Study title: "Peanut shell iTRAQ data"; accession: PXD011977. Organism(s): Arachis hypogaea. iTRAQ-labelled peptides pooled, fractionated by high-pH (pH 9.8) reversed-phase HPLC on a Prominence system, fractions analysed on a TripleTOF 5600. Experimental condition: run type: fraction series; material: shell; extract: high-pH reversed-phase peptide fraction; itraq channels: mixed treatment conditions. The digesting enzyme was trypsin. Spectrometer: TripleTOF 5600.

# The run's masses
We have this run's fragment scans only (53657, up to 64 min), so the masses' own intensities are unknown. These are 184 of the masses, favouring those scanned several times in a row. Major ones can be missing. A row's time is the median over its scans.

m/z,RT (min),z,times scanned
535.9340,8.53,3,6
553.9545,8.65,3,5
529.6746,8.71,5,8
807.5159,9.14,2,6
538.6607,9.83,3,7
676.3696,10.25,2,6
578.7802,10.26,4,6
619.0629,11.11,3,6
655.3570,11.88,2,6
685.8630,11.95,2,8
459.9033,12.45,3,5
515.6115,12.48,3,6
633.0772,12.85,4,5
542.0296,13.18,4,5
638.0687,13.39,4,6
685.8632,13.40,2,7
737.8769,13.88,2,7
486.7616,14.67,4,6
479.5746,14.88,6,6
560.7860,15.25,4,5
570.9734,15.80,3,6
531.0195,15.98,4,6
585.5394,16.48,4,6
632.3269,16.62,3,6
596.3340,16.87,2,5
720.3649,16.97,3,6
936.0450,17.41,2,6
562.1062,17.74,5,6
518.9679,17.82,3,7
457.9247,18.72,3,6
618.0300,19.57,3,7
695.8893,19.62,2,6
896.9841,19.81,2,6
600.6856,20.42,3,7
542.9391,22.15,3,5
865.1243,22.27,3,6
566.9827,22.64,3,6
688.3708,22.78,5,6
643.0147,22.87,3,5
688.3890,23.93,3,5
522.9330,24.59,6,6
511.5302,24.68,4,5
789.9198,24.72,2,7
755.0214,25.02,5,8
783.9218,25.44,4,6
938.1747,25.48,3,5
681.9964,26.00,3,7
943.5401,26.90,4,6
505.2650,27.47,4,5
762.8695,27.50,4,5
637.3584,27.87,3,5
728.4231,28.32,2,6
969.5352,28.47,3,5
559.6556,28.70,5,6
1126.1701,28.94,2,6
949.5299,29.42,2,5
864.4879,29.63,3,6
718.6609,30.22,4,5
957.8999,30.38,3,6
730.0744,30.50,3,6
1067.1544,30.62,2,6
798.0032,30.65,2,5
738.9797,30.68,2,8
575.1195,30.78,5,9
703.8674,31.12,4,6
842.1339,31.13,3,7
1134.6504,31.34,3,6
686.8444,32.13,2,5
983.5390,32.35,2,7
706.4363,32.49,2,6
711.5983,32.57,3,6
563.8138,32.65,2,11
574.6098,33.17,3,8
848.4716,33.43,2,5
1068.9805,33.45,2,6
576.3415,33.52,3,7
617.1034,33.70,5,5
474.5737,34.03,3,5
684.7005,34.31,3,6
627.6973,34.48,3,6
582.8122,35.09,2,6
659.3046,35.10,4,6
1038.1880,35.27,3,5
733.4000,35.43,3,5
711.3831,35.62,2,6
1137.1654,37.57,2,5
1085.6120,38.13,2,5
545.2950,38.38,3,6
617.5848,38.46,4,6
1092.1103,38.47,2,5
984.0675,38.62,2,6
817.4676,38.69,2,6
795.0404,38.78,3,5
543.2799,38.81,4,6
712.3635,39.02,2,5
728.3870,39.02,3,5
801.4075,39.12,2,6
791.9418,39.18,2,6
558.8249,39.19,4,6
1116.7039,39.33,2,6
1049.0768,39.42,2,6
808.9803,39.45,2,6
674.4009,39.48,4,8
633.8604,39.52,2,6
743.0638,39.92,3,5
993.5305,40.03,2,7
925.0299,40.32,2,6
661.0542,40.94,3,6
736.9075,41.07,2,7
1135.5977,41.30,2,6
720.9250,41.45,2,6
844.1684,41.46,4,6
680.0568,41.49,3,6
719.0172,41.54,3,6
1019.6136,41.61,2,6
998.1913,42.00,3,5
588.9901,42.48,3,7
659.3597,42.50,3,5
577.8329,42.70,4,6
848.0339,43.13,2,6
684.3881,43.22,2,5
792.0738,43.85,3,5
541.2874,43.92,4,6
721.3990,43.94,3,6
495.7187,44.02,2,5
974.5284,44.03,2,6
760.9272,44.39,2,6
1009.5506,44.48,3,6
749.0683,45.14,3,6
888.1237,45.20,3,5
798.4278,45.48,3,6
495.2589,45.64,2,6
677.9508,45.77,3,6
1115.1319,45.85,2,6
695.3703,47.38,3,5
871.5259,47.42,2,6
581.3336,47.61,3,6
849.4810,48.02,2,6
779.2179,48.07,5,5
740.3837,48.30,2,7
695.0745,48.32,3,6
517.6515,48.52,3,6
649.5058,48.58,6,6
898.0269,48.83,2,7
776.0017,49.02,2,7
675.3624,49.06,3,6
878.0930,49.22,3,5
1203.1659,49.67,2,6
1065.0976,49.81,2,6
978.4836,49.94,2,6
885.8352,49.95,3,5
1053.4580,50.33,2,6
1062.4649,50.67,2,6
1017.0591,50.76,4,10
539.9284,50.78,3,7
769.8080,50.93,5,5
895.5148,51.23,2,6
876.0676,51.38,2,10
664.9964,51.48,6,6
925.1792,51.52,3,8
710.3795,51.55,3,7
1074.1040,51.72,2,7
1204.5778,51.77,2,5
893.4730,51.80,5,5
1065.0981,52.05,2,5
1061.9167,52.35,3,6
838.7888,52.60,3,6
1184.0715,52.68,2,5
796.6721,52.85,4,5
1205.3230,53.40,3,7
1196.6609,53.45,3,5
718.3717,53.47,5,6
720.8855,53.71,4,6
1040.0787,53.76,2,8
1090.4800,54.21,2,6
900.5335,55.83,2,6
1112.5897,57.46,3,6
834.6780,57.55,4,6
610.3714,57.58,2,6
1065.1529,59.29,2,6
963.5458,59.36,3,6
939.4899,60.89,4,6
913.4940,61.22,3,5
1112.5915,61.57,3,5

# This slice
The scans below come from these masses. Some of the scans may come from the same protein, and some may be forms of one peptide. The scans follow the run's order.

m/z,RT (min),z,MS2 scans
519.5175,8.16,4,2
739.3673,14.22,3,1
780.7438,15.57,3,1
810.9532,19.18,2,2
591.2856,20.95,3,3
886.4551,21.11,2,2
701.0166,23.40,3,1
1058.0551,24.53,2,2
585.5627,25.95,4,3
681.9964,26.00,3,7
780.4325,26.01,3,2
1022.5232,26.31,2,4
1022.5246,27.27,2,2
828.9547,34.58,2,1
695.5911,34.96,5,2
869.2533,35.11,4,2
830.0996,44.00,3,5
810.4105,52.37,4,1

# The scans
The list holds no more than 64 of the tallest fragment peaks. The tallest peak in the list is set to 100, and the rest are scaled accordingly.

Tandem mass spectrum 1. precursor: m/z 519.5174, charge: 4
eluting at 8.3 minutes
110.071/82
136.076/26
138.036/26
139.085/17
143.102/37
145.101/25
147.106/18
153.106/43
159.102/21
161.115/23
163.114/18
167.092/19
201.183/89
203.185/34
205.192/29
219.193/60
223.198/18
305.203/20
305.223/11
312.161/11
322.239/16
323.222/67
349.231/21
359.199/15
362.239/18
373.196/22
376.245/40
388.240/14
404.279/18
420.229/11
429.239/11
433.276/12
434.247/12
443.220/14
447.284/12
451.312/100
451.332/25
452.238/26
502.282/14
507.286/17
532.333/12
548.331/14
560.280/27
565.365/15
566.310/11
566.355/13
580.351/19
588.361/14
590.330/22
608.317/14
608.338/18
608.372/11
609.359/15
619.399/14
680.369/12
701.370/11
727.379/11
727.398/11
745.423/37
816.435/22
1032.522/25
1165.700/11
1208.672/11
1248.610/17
What each peak is:
451.312: y1+
565.365: y2+
376.245: b1+
507.286: b2+
608.338: b3+
373.196: b4++
816.435: b5+
452.238: b6++
548.331: y2-NH3+
590.330: b3-H2O+
727.379: b4-H2O+
1032.522: b7-H2O+
560.280: b8-H2O++
1248.610: b9-H2O+
580.351: a3+
110.071: imm. H
Likeliest peptide: [iTRAQ8plex]-AMTHASFSEENNK[iTRAQ8plex] selected as M+1, 75% / [iTRAQ8plex]-AMTHASFSEEN[Deamidated]NK[iTRAQ8plex], 20%

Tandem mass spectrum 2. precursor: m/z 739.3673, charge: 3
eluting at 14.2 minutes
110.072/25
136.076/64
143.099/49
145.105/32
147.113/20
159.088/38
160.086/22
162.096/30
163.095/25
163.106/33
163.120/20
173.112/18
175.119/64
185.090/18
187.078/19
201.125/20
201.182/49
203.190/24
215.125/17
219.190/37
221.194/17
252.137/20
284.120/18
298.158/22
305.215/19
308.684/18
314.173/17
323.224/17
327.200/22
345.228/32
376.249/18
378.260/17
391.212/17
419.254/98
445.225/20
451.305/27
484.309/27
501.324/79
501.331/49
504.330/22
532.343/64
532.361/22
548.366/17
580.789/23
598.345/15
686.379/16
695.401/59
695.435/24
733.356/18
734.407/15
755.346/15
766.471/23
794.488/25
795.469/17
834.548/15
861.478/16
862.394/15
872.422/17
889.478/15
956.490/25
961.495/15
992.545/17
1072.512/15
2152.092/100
What each peak is:
175.119: y1+
501.324: y4+
308.684: y5++
445.225: y8++
580.789: y11++
419.254: b1+
532.343: b2+
695.401: b3+
872.422: y8-NH3+
1072.512: y10-NH3+
733.356: prec-H2O+++
136.076: imm. Y
305.215: whole tag
Likeliest peptide: [iTRAQ8plex]-NLYVM[Oxidation]DAAEGESN[Deamidated]GLRR, 95%

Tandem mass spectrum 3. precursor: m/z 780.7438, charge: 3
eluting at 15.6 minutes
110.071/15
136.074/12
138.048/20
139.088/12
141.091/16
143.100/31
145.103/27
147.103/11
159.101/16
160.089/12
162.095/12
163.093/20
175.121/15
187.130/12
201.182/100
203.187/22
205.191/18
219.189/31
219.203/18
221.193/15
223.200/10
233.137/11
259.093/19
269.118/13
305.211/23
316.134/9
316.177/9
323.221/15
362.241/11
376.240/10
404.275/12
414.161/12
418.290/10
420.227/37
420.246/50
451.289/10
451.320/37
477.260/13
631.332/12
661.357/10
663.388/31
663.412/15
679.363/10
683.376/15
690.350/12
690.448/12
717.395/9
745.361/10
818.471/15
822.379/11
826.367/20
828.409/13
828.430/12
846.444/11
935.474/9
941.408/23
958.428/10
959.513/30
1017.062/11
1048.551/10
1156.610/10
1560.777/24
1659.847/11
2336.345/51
What each peak is:
451.320: y1+
663.388: y3+
420.246: b1+
477.260: b2+
631.332: b4+
959.513: b7+
846.444: y13-H2O++
828.409: b6-H2O+
1156.610: b9-H2O+
305.211: whole tag
Likeliest peptide: [iTRAQ8plex]-N[Deamidated]GPGNTLTNLDSSTPDK[iTRAQ8plex], 75%

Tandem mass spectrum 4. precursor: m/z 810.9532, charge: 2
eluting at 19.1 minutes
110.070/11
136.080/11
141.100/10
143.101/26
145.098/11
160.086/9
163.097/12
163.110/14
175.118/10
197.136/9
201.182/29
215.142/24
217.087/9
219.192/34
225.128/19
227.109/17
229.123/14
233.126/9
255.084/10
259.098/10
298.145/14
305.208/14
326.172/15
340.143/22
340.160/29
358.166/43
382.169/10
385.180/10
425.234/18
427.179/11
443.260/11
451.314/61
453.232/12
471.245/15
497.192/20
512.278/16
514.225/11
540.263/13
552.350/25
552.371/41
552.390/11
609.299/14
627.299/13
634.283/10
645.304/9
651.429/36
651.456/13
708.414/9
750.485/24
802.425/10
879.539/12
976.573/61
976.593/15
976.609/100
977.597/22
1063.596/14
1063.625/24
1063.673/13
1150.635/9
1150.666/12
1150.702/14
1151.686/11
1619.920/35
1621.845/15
What each peak is:
451.314: y1+
552.371: y2+
651.429: y3+
879.539: y5+
976.593: y6+
1063.625: y7+
1150.666: y8+
358.166: b3+
471.245: b4+
645.304: b6+
225.128: b2-H2O+
453.232: b4-H2O+
540.263: b5-H2O+
627.299: b6-H2O+
215.142: a2+
802.425: prec-NH3++
326.172: internal PEV
425.234: internal PEVV
305.208: whole tag
Likeliest peptide: ELDLSSPEVVTK[iTRAQ8plex], 99%

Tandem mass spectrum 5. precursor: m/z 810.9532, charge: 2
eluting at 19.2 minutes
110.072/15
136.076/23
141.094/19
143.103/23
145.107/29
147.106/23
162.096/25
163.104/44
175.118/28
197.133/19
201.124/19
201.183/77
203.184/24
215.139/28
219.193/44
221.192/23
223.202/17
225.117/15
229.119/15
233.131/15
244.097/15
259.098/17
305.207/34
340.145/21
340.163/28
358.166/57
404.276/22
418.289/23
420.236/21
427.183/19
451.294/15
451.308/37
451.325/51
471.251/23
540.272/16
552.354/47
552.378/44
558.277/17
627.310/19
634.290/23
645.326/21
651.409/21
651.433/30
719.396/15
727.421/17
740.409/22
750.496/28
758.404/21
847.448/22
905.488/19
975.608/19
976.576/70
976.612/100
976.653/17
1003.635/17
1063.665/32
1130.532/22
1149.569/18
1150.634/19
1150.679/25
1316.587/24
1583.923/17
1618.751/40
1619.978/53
Same precursor as scan 4 and at about the same time. Shared peaks include that scan's b3+, b4+, y1+, y2+, y6+ and y8+.
What each peak is:
451.325: y1+
552.378: y2+
976.612: y6+
1150.679: y8+
358.166: b3+
471.251: b4+
540.272: b5-H2O+
627.310: b6-H2O+
215.139: a2+
Likeliest peptide: ELDLSSPEVVTK[iTRAQ8plex], 99%

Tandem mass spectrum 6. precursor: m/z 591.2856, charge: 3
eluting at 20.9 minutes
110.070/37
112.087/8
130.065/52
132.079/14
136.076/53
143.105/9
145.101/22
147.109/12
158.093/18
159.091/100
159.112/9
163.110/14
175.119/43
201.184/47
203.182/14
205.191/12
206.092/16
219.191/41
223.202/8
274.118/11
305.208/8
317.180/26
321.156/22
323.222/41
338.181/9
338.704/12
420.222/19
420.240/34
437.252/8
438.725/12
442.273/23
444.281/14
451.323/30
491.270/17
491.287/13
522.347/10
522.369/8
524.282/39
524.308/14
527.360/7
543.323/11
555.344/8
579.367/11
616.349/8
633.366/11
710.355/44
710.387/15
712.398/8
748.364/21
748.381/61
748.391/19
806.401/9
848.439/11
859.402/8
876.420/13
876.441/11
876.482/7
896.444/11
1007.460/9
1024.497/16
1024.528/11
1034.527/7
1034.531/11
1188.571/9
What each peak is:
175.119: y1+
338.181: y2+
437.252: y3+
524.282: y4+
710.355: y5+
896.444: y6+
1024.497: y7+
633.366: b3+
317.180: b3++
748.391: b4+
876.441: b5+
438.725: b5++
158.093: y1-NH3+
321.156: y2-NH3+
420.222: y3-NH3+
1007.460: y7-NH3+
112.087: imm. R-NH3
136.076: imm. Y
159.091: imm. W
Likeliest peptide: [iTRAQ8plex]-RGDDQWWSVYR, 99%

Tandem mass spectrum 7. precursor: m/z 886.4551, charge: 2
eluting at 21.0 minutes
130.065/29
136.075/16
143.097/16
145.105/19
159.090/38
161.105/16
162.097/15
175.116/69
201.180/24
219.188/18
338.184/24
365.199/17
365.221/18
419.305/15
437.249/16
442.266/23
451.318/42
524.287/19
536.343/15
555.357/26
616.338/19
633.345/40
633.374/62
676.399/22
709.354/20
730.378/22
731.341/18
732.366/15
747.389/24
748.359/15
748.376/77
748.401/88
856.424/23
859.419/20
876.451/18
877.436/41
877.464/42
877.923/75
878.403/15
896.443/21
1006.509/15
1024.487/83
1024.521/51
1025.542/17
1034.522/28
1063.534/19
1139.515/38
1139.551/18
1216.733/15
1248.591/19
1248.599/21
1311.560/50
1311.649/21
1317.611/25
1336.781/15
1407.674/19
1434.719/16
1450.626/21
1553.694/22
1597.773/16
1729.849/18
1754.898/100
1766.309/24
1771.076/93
Same neutral mass as scan 6, at another charge and at about the same time. Shared peaks include that scan's b4+, b5+, y1+, y2+, y3+, y4+, y6+ and y7+.
What each peak is:
175.116: y1+
338.184: y2+
437.249: y3+
524.287: y4+
896.443: y6+
1024.487: y7+
1139.515: y8+
1311.560: y10+
633.374: b3+
748.401: b4+
876.451: b5+
1248.599: b7+
1434.719: b9+
1597.773: b10+
1006.509: y7-H2O+
616.338: b3-NH3+
730.378: b4-H2O+
859.419: b5-NH3+
1317.611: b8-H2O+
709.354: b9-NH3++
877.436: prec-H2O++
877.923: prec-NH3++
136.075: imm. Y
159.090: imm. W
Likeliest peptide: [iTRAQ8plex]-RGDDQWWSVYR, 99%

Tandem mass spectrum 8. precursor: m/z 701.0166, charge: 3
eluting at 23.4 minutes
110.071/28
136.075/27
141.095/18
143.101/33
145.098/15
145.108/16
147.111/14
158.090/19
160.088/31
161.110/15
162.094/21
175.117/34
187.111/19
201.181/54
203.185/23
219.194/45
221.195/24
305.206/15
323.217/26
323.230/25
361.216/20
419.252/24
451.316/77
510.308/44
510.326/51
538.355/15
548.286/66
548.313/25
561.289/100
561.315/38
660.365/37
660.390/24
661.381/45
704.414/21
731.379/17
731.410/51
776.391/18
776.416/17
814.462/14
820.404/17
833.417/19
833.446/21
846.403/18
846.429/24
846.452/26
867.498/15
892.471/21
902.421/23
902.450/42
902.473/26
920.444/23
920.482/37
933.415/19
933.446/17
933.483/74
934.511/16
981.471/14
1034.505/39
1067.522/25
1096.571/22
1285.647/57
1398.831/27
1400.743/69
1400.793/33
What each peak is:
175.117: y1+
361.216: y3+
561.289: y5+
660.365: y6+
731.410: y7+
846.429: y8+
933.446: y9+
1034.505: y10+
419.252: b1+
548.286: b2+
661.381: b3+
776.416: b4+
833.417: b5+
920.444: b6+
1067.522: b7+
158.090: y1-NH3+
902.450: b6-H2O+
Likeliest peptide: [iTRAQ8plex]-NELDGSFTSDAVAESVR, 99%

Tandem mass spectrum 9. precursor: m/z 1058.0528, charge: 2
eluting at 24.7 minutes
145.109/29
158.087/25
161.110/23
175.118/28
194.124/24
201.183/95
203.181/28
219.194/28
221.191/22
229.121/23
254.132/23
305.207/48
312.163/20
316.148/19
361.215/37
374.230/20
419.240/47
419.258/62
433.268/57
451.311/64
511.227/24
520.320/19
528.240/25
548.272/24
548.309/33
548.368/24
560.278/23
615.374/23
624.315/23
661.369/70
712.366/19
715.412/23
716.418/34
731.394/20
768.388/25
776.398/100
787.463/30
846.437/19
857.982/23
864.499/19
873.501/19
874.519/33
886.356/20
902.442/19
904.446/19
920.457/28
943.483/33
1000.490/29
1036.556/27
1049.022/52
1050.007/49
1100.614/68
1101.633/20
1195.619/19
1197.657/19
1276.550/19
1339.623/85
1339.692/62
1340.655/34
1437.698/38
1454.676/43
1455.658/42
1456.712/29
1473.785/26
What each peak is:
175.118: y1+
361.215: y3+
731.394: y7+
1339.623: y13+
1454.676: y14+
419.258: b1+
661.369: b3+
776.398: b4+
920.457: b6+
1455.658: b11+
902.442: b6-H2O+
1437.698: b11-H2O+
1049.022: prec-H2O++
316.148: internal ESV
305.207: whole tag
Likeliest peptide: [iTRAQ8plex]-NELDGSFTSEAVAESVR, 90%

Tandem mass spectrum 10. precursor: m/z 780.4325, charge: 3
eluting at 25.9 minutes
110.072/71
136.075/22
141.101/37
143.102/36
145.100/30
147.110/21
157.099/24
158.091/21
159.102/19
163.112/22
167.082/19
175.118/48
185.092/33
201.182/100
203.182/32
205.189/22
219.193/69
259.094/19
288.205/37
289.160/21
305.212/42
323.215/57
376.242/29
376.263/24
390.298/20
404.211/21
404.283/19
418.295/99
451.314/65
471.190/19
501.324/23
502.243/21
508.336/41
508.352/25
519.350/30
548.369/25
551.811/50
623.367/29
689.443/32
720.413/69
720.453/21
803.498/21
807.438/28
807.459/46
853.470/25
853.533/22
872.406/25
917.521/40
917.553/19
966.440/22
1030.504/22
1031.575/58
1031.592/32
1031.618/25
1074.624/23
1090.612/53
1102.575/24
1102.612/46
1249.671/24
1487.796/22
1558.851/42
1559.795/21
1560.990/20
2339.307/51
What each peak is:
451.314: y1+
508.336: y2+
623.367: y3+
720.413: y4+
807.459: y5+
1090.612: y8+
418.295: b1+
519.350: b2+
689.443: b4+
803.498: b6+
917.521: b7+
1031.575: b8+
1102.612: b9+
1249.671: b10+
390.298: a1+
1074.624: a9+
305.212: whole tag
Likeliest peptide: [iTRAQ8plex]-LTLGGGNNAFPSVSPDGK[iTRAQ8plex], 99%

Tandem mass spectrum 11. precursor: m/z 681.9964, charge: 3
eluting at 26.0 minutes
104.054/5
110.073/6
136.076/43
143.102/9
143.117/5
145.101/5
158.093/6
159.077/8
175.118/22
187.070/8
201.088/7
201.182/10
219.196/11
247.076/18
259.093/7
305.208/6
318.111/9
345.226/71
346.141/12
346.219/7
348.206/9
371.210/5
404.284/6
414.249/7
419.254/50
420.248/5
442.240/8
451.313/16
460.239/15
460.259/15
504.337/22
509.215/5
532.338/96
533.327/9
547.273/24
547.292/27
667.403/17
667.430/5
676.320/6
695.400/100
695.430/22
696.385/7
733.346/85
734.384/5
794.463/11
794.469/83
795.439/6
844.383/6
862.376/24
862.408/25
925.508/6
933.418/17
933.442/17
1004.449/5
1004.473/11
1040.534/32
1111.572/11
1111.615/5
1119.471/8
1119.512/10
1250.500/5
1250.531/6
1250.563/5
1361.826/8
Against scan 2, the neutral mass is about 172.11 Da lighter. Recurring here: scan 2's b1+, b2+, b3+ and y1+.
What each peak is:
175.118: y1+
345.226: y3+
676.320: y6+
733.346: y7+
862.376: y8+
933.418: y9+
1004.473: y10+
1250.531: y12+
419.254: b1+
532.338: b2+
695.400: b3+
794.469: b4+
925.508: b5+
1040.534: b6+
1111.572: b7+
158.093: y1-NH3+
442.240: y4-H2O+
844.383: y8-H2O+
504.337: a2+
667.403: a3+
159.077: internal DA-CO
187.070: internal DA
201.088: internal AE
247.076: internal MD
318.111: internal MDA
346.141: internal VMD
104.054: imm. M
136.076: imm. Y
Likeliest peptide: [iTRAQ8plex]-NLYVMDAAEGESN[Deamidated]GLR, 95%

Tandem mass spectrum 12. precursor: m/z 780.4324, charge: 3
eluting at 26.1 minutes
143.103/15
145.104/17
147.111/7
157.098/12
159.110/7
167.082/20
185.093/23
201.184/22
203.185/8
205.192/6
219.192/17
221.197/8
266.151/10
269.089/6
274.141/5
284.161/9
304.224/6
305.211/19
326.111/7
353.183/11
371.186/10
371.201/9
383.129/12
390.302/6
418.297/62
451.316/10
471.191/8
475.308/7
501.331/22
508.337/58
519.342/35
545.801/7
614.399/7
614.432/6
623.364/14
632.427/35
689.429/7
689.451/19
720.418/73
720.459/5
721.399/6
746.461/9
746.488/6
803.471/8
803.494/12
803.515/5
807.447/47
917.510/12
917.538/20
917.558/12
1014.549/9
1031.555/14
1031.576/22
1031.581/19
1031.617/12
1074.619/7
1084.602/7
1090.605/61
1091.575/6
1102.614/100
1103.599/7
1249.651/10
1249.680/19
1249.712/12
The same precursor as scan 10 and at about the same time. Shared peaks include scan 10's b9+, b10+, y1+, y2+, y3+, y4+, y5+ and y8+.
What each peak is:
451.316: y1+
508.337: y2+
623.364: y3+
720.418: y4+
807.447: y5+
1090.605: y8+
545.801: y8++
418.297: b1+
519.342: b2+
632.427: b3+
689.451: b4+
746.461: b5+
803.494: b6+
917.538: b7+
1031.581: b8+
1102.614: b9+
1249.680: b10+
501.331: b2-H2O+
1014.549: b8-NH3+
1084.602: b9-H2O+
390.302: a1+
1074.619: a9+
157.098: internal PS-CO
167.082: internal PS-H2O
185.093: internal PS
266.151: internal PSV-H2O
274.141: internal SVS
284.161: internal PSV
305.211: whole tag
Likeliest peptide: [iTRAQ8plex]-LTLGGGNNAFPSVSPDGK[iTRAQ8plex], 99%

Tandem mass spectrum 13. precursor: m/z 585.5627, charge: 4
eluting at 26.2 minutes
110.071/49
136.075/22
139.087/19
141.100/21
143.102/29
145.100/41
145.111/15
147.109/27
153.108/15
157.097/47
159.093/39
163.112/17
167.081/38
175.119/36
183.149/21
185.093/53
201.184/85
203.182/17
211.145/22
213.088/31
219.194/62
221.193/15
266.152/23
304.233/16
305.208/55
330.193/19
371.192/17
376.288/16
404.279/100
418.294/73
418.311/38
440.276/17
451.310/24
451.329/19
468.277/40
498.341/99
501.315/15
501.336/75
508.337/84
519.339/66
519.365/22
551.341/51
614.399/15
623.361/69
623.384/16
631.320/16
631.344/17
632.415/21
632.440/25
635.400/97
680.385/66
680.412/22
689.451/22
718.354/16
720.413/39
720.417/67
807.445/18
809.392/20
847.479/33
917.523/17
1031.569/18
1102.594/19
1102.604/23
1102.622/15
Same neutral mass as scan 12, at another charge and at about the same time. Recurring here: that scan's b7+, b8+, b9+, y1+, y2+, y3+, y4+ and y5+.
What each peak is:
451.310: y1+
508.337: y2+
623.361: y3+
720.417: y4+
807.445: y5+
418.294: b1+
519.339: b2+
632.415: b3+
689.451: b4+
917.523: b7+
1031.569: b8+
1102.622: b9+
501.336: b2-H2O+
371.192: internal PSVS
305.208: whole tag
Likeliest peptide: [iTRAQ8plex]-LTLGGGNNAFPSVSPDGK[iTRAQ8plex], 99%

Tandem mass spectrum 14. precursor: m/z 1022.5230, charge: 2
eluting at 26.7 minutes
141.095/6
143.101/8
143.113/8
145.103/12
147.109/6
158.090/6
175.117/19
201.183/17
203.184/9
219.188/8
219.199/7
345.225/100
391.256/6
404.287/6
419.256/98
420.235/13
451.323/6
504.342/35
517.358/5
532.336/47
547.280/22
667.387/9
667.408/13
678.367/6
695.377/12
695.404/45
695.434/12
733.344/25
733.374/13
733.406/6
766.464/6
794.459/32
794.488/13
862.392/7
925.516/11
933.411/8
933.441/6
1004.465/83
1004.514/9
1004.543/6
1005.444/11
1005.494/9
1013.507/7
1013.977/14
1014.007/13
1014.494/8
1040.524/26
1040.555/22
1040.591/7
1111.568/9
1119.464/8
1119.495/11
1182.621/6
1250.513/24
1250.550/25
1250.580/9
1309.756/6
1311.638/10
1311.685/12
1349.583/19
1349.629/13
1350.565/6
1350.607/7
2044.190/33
Same neutral mass as scan 11, at another charge. Recurring here: that scan's b6+, b7+, y1+, y3+, y7+, y8+, y10+ and y12+.
What each peak is:
175.117: y1+
345.225: y3+
547.280: y5+
733.344: y7+
862.392: y8+
933.441: y9+
1004.465: y10+
1119.495: y11+
1250.550: y12+
1349.583: y13+
419.256: b1+
532.336: b2+
695.404: b3+
794.459: b4+
925.516: b5+
1040.524: b6+
1111.568: b7+
1182.621: b8+
1311.638: b9+
158.090: y1-NH3+
678.367: b3-NH3+
391.256: a1+
504.342: a2+
667.408: a3+
1013.507: prec-H2O++
1013.977: prec-NH3++
1014.007: prec-H2O++ isotope
Likeliest peptide: [iTRAQ8plex]-NLYVMDAAEGESN[Deamidated]GLR, 90%

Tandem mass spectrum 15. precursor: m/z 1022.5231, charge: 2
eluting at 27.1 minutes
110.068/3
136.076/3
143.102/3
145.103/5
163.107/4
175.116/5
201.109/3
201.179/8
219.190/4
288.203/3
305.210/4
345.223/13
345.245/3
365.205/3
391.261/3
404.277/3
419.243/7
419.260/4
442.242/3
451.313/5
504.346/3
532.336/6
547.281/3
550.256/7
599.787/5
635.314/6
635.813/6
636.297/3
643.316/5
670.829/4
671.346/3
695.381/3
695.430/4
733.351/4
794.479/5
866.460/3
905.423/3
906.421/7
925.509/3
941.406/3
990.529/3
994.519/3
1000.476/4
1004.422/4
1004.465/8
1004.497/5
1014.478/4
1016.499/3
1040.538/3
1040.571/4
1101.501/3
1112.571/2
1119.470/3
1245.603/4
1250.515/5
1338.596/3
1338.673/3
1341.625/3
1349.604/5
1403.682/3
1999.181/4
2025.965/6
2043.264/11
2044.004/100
Same precursor as scan 14 and at about the same time. Recurring here: that scan's b6+, y1+, y3+, y5+, y7+, y10+, y11+ and y13+.
What each peak is:
175.116: y1+
288.203: y2+
345.223: y3+
547.281: y5+
733.351: y7+
1004.465: y10+
1119.470: y11+
1250.515: y12+
1349.604: y13+
419.260: b1+
532.336: b2+
794.479: b4+
925.509: b5+
1040.538: b6+
442.242: y4-H2O+
1101.501: y11-H2O+
391.261: a1+
504.346: a2+
2044.004: prec+
136.076: imm. Y
305.210: whole tag
Likeliest peptide: [iTRAQ8plex]-NLYVMDAAEGESN[Deamidated]GLR, 90%

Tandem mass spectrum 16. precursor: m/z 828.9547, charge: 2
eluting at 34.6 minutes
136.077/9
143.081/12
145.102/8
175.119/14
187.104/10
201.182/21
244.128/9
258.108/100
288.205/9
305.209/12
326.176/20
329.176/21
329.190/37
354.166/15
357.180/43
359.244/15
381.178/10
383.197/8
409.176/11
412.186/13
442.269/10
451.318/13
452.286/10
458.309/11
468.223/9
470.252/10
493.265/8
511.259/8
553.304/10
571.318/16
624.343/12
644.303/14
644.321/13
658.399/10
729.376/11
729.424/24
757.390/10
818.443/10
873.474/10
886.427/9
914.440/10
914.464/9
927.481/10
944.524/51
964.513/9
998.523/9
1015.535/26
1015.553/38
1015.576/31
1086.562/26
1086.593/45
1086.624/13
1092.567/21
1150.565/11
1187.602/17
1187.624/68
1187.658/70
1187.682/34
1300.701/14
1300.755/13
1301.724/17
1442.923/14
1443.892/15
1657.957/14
What each peak is:
175.119: y1+
288.205: y2+
359.244: y3+
458.309: y4+
658.399: y6+
729.424: y7+
944.524: y9+
1015.553: y10+
1086.593: y11+
1187.624: y12+
1300.701: y13+
143.081: b2+
258.108: b3+
357.180: b4+
470.252: b5+
571.318: b6+
927.481: y9-NH3+
998.523: y10-NH3+
553.304: b6-H2O+
624.343: b7-H2O+
442.269: a5+
244.128: internal TAA
Likeliest peptide: AADVITAANTAAEVALR, 99%

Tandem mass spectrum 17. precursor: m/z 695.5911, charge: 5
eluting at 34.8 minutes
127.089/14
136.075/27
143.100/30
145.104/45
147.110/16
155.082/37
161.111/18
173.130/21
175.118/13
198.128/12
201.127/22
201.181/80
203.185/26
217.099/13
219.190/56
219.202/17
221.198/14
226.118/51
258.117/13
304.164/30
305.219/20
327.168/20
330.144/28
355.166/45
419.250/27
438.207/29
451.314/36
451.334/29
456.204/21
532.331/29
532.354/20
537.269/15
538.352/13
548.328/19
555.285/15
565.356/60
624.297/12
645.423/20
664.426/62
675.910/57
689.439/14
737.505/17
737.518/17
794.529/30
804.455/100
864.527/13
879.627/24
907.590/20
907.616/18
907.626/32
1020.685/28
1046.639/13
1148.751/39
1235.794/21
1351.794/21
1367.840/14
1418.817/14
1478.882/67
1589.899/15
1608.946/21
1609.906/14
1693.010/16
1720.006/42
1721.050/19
What each peak is:
451.314: y1+
565.356: y2+
664.426: y3+
864.527: y5+
1418.817: y11+
737.518: b1+
794.529: b2+
907.616: b3+
1020.685: b4+
1148.751: b5+
1235.794: b6+
675.910: b7++
1478.882: b8+
804.455: b9++
548.328: y2-NH3+
1046.639: y7-H2O+
1589.899: b9-H2O+
879.627: a3+
226.118: internal PGA
456.204: internal PGAET
Likeliest peptide: [iTRAQ8plex]-K[iTRAQ8plex]GLLQSDQELFSTPGAETVSIVNK[iTRAQ8plex], 99%

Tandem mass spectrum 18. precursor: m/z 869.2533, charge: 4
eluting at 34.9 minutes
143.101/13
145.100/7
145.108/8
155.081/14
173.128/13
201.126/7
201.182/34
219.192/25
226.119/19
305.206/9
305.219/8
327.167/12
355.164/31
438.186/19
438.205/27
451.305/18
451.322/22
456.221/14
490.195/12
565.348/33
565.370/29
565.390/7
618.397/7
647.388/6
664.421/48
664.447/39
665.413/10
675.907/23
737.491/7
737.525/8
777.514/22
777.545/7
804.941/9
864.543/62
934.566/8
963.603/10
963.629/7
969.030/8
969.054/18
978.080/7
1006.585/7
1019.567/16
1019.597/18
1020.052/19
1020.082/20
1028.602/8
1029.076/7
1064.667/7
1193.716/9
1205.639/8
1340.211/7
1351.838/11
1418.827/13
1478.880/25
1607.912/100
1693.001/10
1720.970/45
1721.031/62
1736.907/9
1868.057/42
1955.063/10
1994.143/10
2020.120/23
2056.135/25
The same neutral mass as scan 17, in a different charge state and at about the same time. Shared peaks include scan 17's b1+, b7++, b8+, y1+, y2+, y3+, y5+ and y11+.
What each peak is:
451.322: y1+
565.370: y2+
664.421: y3+
777.514: y4+
864.543: y5+
963.603: y6+
1064.667: y7+
1193.716: y8+
1418.827: y11+
737.525: b1+
618.397: b6++
675.907: b7++
1478.880: b8+
1607.912: b9+
1721.031: b10+
1868.057: b11+
2056.135: b13+
1205.639: b17++
1736.907: y14-NH3+
969.054: b12-H2O++
1019.567: b13-H2O++
1020.052: b13-NH3++
1340.211: b20-H2O++
1693.001: a10+
155.081: internal PG
226.119: internal PGA
327.167: internal TPGA
355.164: internal PGAE
Likeliest peptide: [iTRAQ8plex]-K[iTRAQ8plex]GLLQSDQELFSTPGAETVSIVNK[iTRAQ8plex], 99%

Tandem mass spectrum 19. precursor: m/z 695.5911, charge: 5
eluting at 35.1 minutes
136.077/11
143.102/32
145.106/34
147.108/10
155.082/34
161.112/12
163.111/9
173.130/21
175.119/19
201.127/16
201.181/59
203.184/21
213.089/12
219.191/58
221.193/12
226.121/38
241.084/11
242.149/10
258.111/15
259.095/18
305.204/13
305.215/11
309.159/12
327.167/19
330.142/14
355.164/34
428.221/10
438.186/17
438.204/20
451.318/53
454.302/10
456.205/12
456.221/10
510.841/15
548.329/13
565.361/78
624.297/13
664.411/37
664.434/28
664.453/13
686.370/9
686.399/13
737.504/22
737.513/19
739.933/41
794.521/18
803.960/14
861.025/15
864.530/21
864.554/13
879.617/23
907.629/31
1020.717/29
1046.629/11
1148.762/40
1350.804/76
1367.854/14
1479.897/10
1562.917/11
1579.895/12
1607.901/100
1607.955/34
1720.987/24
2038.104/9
Same precursor as scan 17 and at about the same time. Recurring here: that scan's b1+, b2+, b3+, b5+, y1+, y2+ and y3+.
What each peak is:
451.318: y1+
565.361: y2+
664.434: y3+
864.554: y5+
803.960: y13++
737.513: b1+
794.521: b2+
907.629: b3+
1020.717: b4+
1148.762: b5+
1350.804: b7+
739.933: b8++
1607.901: b9+
1720.987: b10+
548.329: y2-NH3+
2038.104: b13-H2O+
879.617: a3+
155.082: internal PG
226.121: internal PGA
242.149: internal LQ
327.167: internal TPGA
355.164: internal PGAE
305.215: whole tag
Likeliest peptide: [iTRAQ8plex]-K[iTRAQ8plex]GLLQSDQELFSTPGAETVSIVNK[iTRAQ8plex], 99%

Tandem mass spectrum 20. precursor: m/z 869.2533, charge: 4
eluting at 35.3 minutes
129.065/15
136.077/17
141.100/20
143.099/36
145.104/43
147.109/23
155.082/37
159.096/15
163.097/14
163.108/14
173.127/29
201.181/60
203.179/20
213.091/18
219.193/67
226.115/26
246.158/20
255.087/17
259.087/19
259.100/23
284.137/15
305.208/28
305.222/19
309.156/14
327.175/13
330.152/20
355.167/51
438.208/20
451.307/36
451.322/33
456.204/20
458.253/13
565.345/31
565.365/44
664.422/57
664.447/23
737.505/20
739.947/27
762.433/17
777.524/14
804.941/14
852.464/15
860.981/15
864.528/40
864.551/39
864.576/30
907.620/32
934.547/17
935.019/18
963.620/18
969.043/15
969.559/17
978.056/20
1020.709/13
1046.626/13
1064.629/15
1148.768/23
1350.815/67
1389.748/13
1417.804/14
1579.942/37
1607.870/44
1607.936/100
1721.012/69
The same precursor as scan 18 and at about the same time. The peaks in common include scan 18's b9+, b10+, y1+, y2+, y3+, y4+, y5+ and y6+.
What each peak is:
451.322: y1+
565.365: y2+
664.422: y3+
777.524: y4+
864.551: y5+
963.620: y6+
737.505: b1+
907.620: b3+
1020.709: b4+
1148.768: b5+
1350.815: b7+
739.947: b8++
1607.936: b9+
1721.012: b10+
934.547: b11++
978.056: b12++
969.043: b12-H2O++
969.559: b12-NH3++
1579.942: a9+
Likeliest peptide: [iTRAQ8plex]-K[iTRAQ8plex]GLLQSDQELFSTPGAETVSIVNK[iTRAQ8plex], 99%

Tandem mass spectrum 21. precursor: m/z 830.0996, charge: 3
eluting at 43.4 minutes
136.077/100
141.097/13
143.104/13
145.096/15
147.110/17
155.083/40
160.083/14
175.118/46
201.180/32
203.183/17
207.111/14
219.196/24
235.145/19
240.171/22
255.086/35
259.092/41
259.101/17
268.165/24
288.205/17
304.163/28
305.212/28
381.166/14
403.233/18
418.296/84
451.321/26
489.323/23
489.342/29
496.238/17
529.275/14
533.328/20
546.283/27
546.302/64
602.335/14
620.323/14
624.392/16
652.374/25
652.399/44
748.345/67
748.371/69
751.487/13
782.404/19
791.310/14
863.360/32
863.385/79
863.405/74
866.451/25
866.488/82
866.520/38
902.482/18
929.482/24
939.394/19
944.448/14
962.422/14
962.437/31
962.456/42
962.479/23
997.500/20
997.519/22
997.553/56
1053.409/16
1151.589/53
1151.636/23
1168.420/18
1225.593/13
What each peak is:
175.118: y1+
288.205: y2+
546.302: y5+
748.371: y7+
863.385: y8+
962.456: y9+
418.296: b1+
489.342: b2+
652.399: b3+
866.488: b5+
997.519: b6+
1151.589: b8+
529.275: y5-NH3+
944.448: y9-H2O+
624.392: a3+
259.101: internal GSN
268.165: internal PGI
136.077: imm. Y
305.212: whole tag
Likeliest peptide: [iTRAQ8plex]-IAYVDMPGIYVVN[Deamidated]SDGSNLR, 99%

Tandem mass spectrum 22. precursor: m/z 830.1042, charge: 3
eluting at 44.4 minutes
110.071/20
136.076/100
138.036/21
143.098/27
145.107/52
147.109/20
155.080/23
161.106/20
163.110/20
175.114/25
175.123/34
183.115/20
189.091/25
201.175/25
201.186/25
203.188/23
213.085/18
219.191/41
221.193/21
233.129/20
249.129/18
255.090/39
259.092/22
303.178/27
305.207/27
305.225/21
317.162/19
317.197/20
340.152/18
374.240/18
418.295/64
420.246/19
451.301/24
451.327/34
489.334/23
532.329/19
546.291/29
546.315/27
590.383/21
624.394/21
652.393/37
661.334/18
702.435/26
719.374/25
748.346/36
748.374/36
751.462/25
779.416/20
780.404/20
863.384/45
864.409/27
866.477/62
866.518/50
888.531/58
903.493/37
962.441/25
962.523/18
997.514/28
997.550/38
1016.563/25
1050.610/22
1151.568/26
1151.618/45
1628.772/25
The same precursor as scan 21. Shared peaks include scan 21's b1+, b2+, b3+, b5+, y5+, y8+ and y9+.
What each peak is:
546.291: y5+
661.334: y6+
748.346: y7+
863.384: y8+
962.441: y9+
418.295: b1+
489.334: b2+
652.393: b3+
751.462: b4+
866.477: b5+
997.550: b6+
1151.618: b8+
624.394: a3+
136.076: imm. Y
Likeliest peptide: [iTRAQ8plex]-IAYVDMPGIYVVN[Deamidated]SDGSNLR, 98%

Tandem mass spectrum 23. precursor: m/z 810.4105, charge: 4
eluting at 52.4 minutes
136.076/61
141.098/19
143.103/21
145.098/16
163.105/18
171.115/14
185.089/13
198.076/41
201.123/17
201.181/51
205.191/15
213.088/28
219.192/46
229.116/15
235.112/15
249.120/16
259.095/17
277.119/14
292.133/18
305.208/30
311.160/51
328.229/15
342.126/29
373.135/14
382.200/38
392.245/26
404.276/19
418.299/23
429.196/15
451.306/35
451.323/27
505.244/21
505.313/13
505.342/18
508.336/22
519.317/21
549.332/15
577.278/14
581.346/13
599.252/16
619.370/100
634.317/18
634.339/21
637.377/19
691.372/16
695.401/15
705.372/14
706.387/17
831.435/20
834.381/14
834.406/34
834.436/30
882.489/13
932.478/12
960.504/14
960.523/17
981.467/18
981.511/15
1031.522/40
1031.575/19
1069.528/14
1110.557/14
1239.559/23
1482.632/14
What each peak is:
451.323: y1+
508.336: y2+
637.377: y3+
882.489: y6+
404.276: b1+
519.317: b2+
634.339: b3+
705.372: b4+
834.406: b5+
981.467: b6+
1239.559: b8+
1482.632: b10+
619.370: y3-H2O+
373.135: internal EEN
136.076: imm. Y
305.208: whole tag
Likeliest peptide: [iTRAQ8plex]-VDDAEFEENEVYAIDIVTSTGEGK[iTRAQ8plex], 99%

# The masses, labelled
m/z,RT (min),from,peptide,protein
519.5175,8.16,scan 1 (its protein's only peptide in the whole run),[iTRAQ8plex]-AMTHASFSEENNK[iTRAQ8plex] selected as M+1 (uncertain),RNase III domain-containing protein (A0A445EQ59) (rests on one peptide)
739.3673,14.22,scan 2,[iTRAQ8plex]-NLYVM[Oxidation]DAAEGESN[Deamidated]GLRR,Dipeptidylpeptidase IV N-terminal domain-containing protein (A0A445BT13)
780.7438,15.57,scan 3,[iTRAQ8plex]-N[Deamidated]GPGNTLTNLDSSTPDK[iTRAQ8plex] (uncertain),"Peroxidase (A0A445DIR8), if the peptide is right"
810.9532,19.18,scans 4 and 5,ELDLSSPEVVTK[iTRAQ8plex],ERBB-3 BINDING PROTEIN 1 (A0A444ZJQ9)
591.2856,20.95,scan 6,[iTRAQ8plex]-RGDDQWWSVYR,Dipeptidylpeptidase IV N-terminal domain-containing protein (A0A445BT13)
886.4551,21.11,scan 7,[iTRAQ8plex]-RGDDQWWSVYR,Dipeptidylpeptidase IV N-terminal domain-containing protein (A0A445BT13)
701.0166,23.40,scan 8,[iTRAQ8plex]-NELDGSFTSDAVAESVR,a variant or close relative of Glycosyltransferase (A0A444ZVQ8)
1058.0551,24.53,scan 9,[iTRAQ8plex]-NELDGSFTSEAVAESVR,Glycosyltransferase (A0A444ZVQ8)
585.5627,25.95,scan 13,[iTRAQ8plex]-LTLGGGNNAFPSVSPDGK[iTRAQ8plex],Dipeptidylpeptidase IV N-terminal domain-containing protein (A0A445BT13)
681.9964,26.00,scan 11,[iTRAQ8plex]-NLYVMDAAEGESN[Deamidated]GLR,Dipeptidylpeptidase IV N-terminal domain-containing protein (A0A445BT13)
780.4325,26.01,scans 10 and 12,[iTRAQ8plex]-LTLGGGNNAFPSVSPDGK[iTRAQ8plex],Dipeptidylpeptidase IV N-terminal domain-containing protein (A0A445BT13)
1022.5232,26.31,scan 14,[iTRAQ8plex]-NLYVMDAAEGESN[Deamidated]GLR,Dipeptidylpeptidase IV N-terminal domain-containing protein (A0A445BT13)
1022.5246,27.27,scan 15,[iTRAQ8plex]-NLYVMDAAEGESN[Deamidated]GLR,Dipeptidylpeptidase IV N-terminal domain-containing protein (A0A445BT13)
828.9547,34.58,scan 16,AADVITAANTAAEVALR,ERBB-3 BINDING PROTEIN 1 (A0A444ZJQ9)
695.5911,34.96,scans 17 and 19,[iTRAQ8plex]-K[iTRAQ8plex]GLLQSDQELFSTPGAETVSIVNK[iTRAQ8plex],Peroxidase (A0A445DIR8)
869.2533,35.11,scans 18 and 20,[iTRAQ8plex]-K[iTRAQ8plex]GLLQSDQELFSTPGAETVSIVNK[iTRAQ8plex],Peroxidase (A0A445DIR8)
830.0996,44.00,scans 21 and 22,[iTRAQ8plex]-IAYVDMPGIYVVN[Deamidated]SDGSNLR,Dipeptidylpeptidase IV N-terminal domain-containing protein (A0A445BT13)
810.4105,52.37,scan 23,[iTRAQ8plex]-VDDAEFEENEVYAIDIVTSTGEGK[iTRAQ8plex],ERBB-3 BINDING PROTEIN 1 (A0A444ZJQ9)

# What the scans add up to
- Scans 2, 6, 7, 10, 11, 12, 13, 14, 15, 21 and 22: 5 peptides of Dipeptidylpeptidase IV N-terminal domain-containing protein (Ahy_A08g038268, A0A445BT13). These scans cover residues 273-283, 420-439, 491-508 and 521-537 of its 703 residues.
- Scans 4, 5, 16 and 23: 3 peptides of ERBB-3 BINDING PROTEIN 1 (Ahy_B04g071034, A0A444ZJQ9). These scans cover residues 10-21, 137-153 and 209-232 of its 391 residues.
- Scans 8 and 9: 2 peptides of Glycosyltransferase (Ahy_B03g062857, A0A444ZVQ8) or of its close relatives.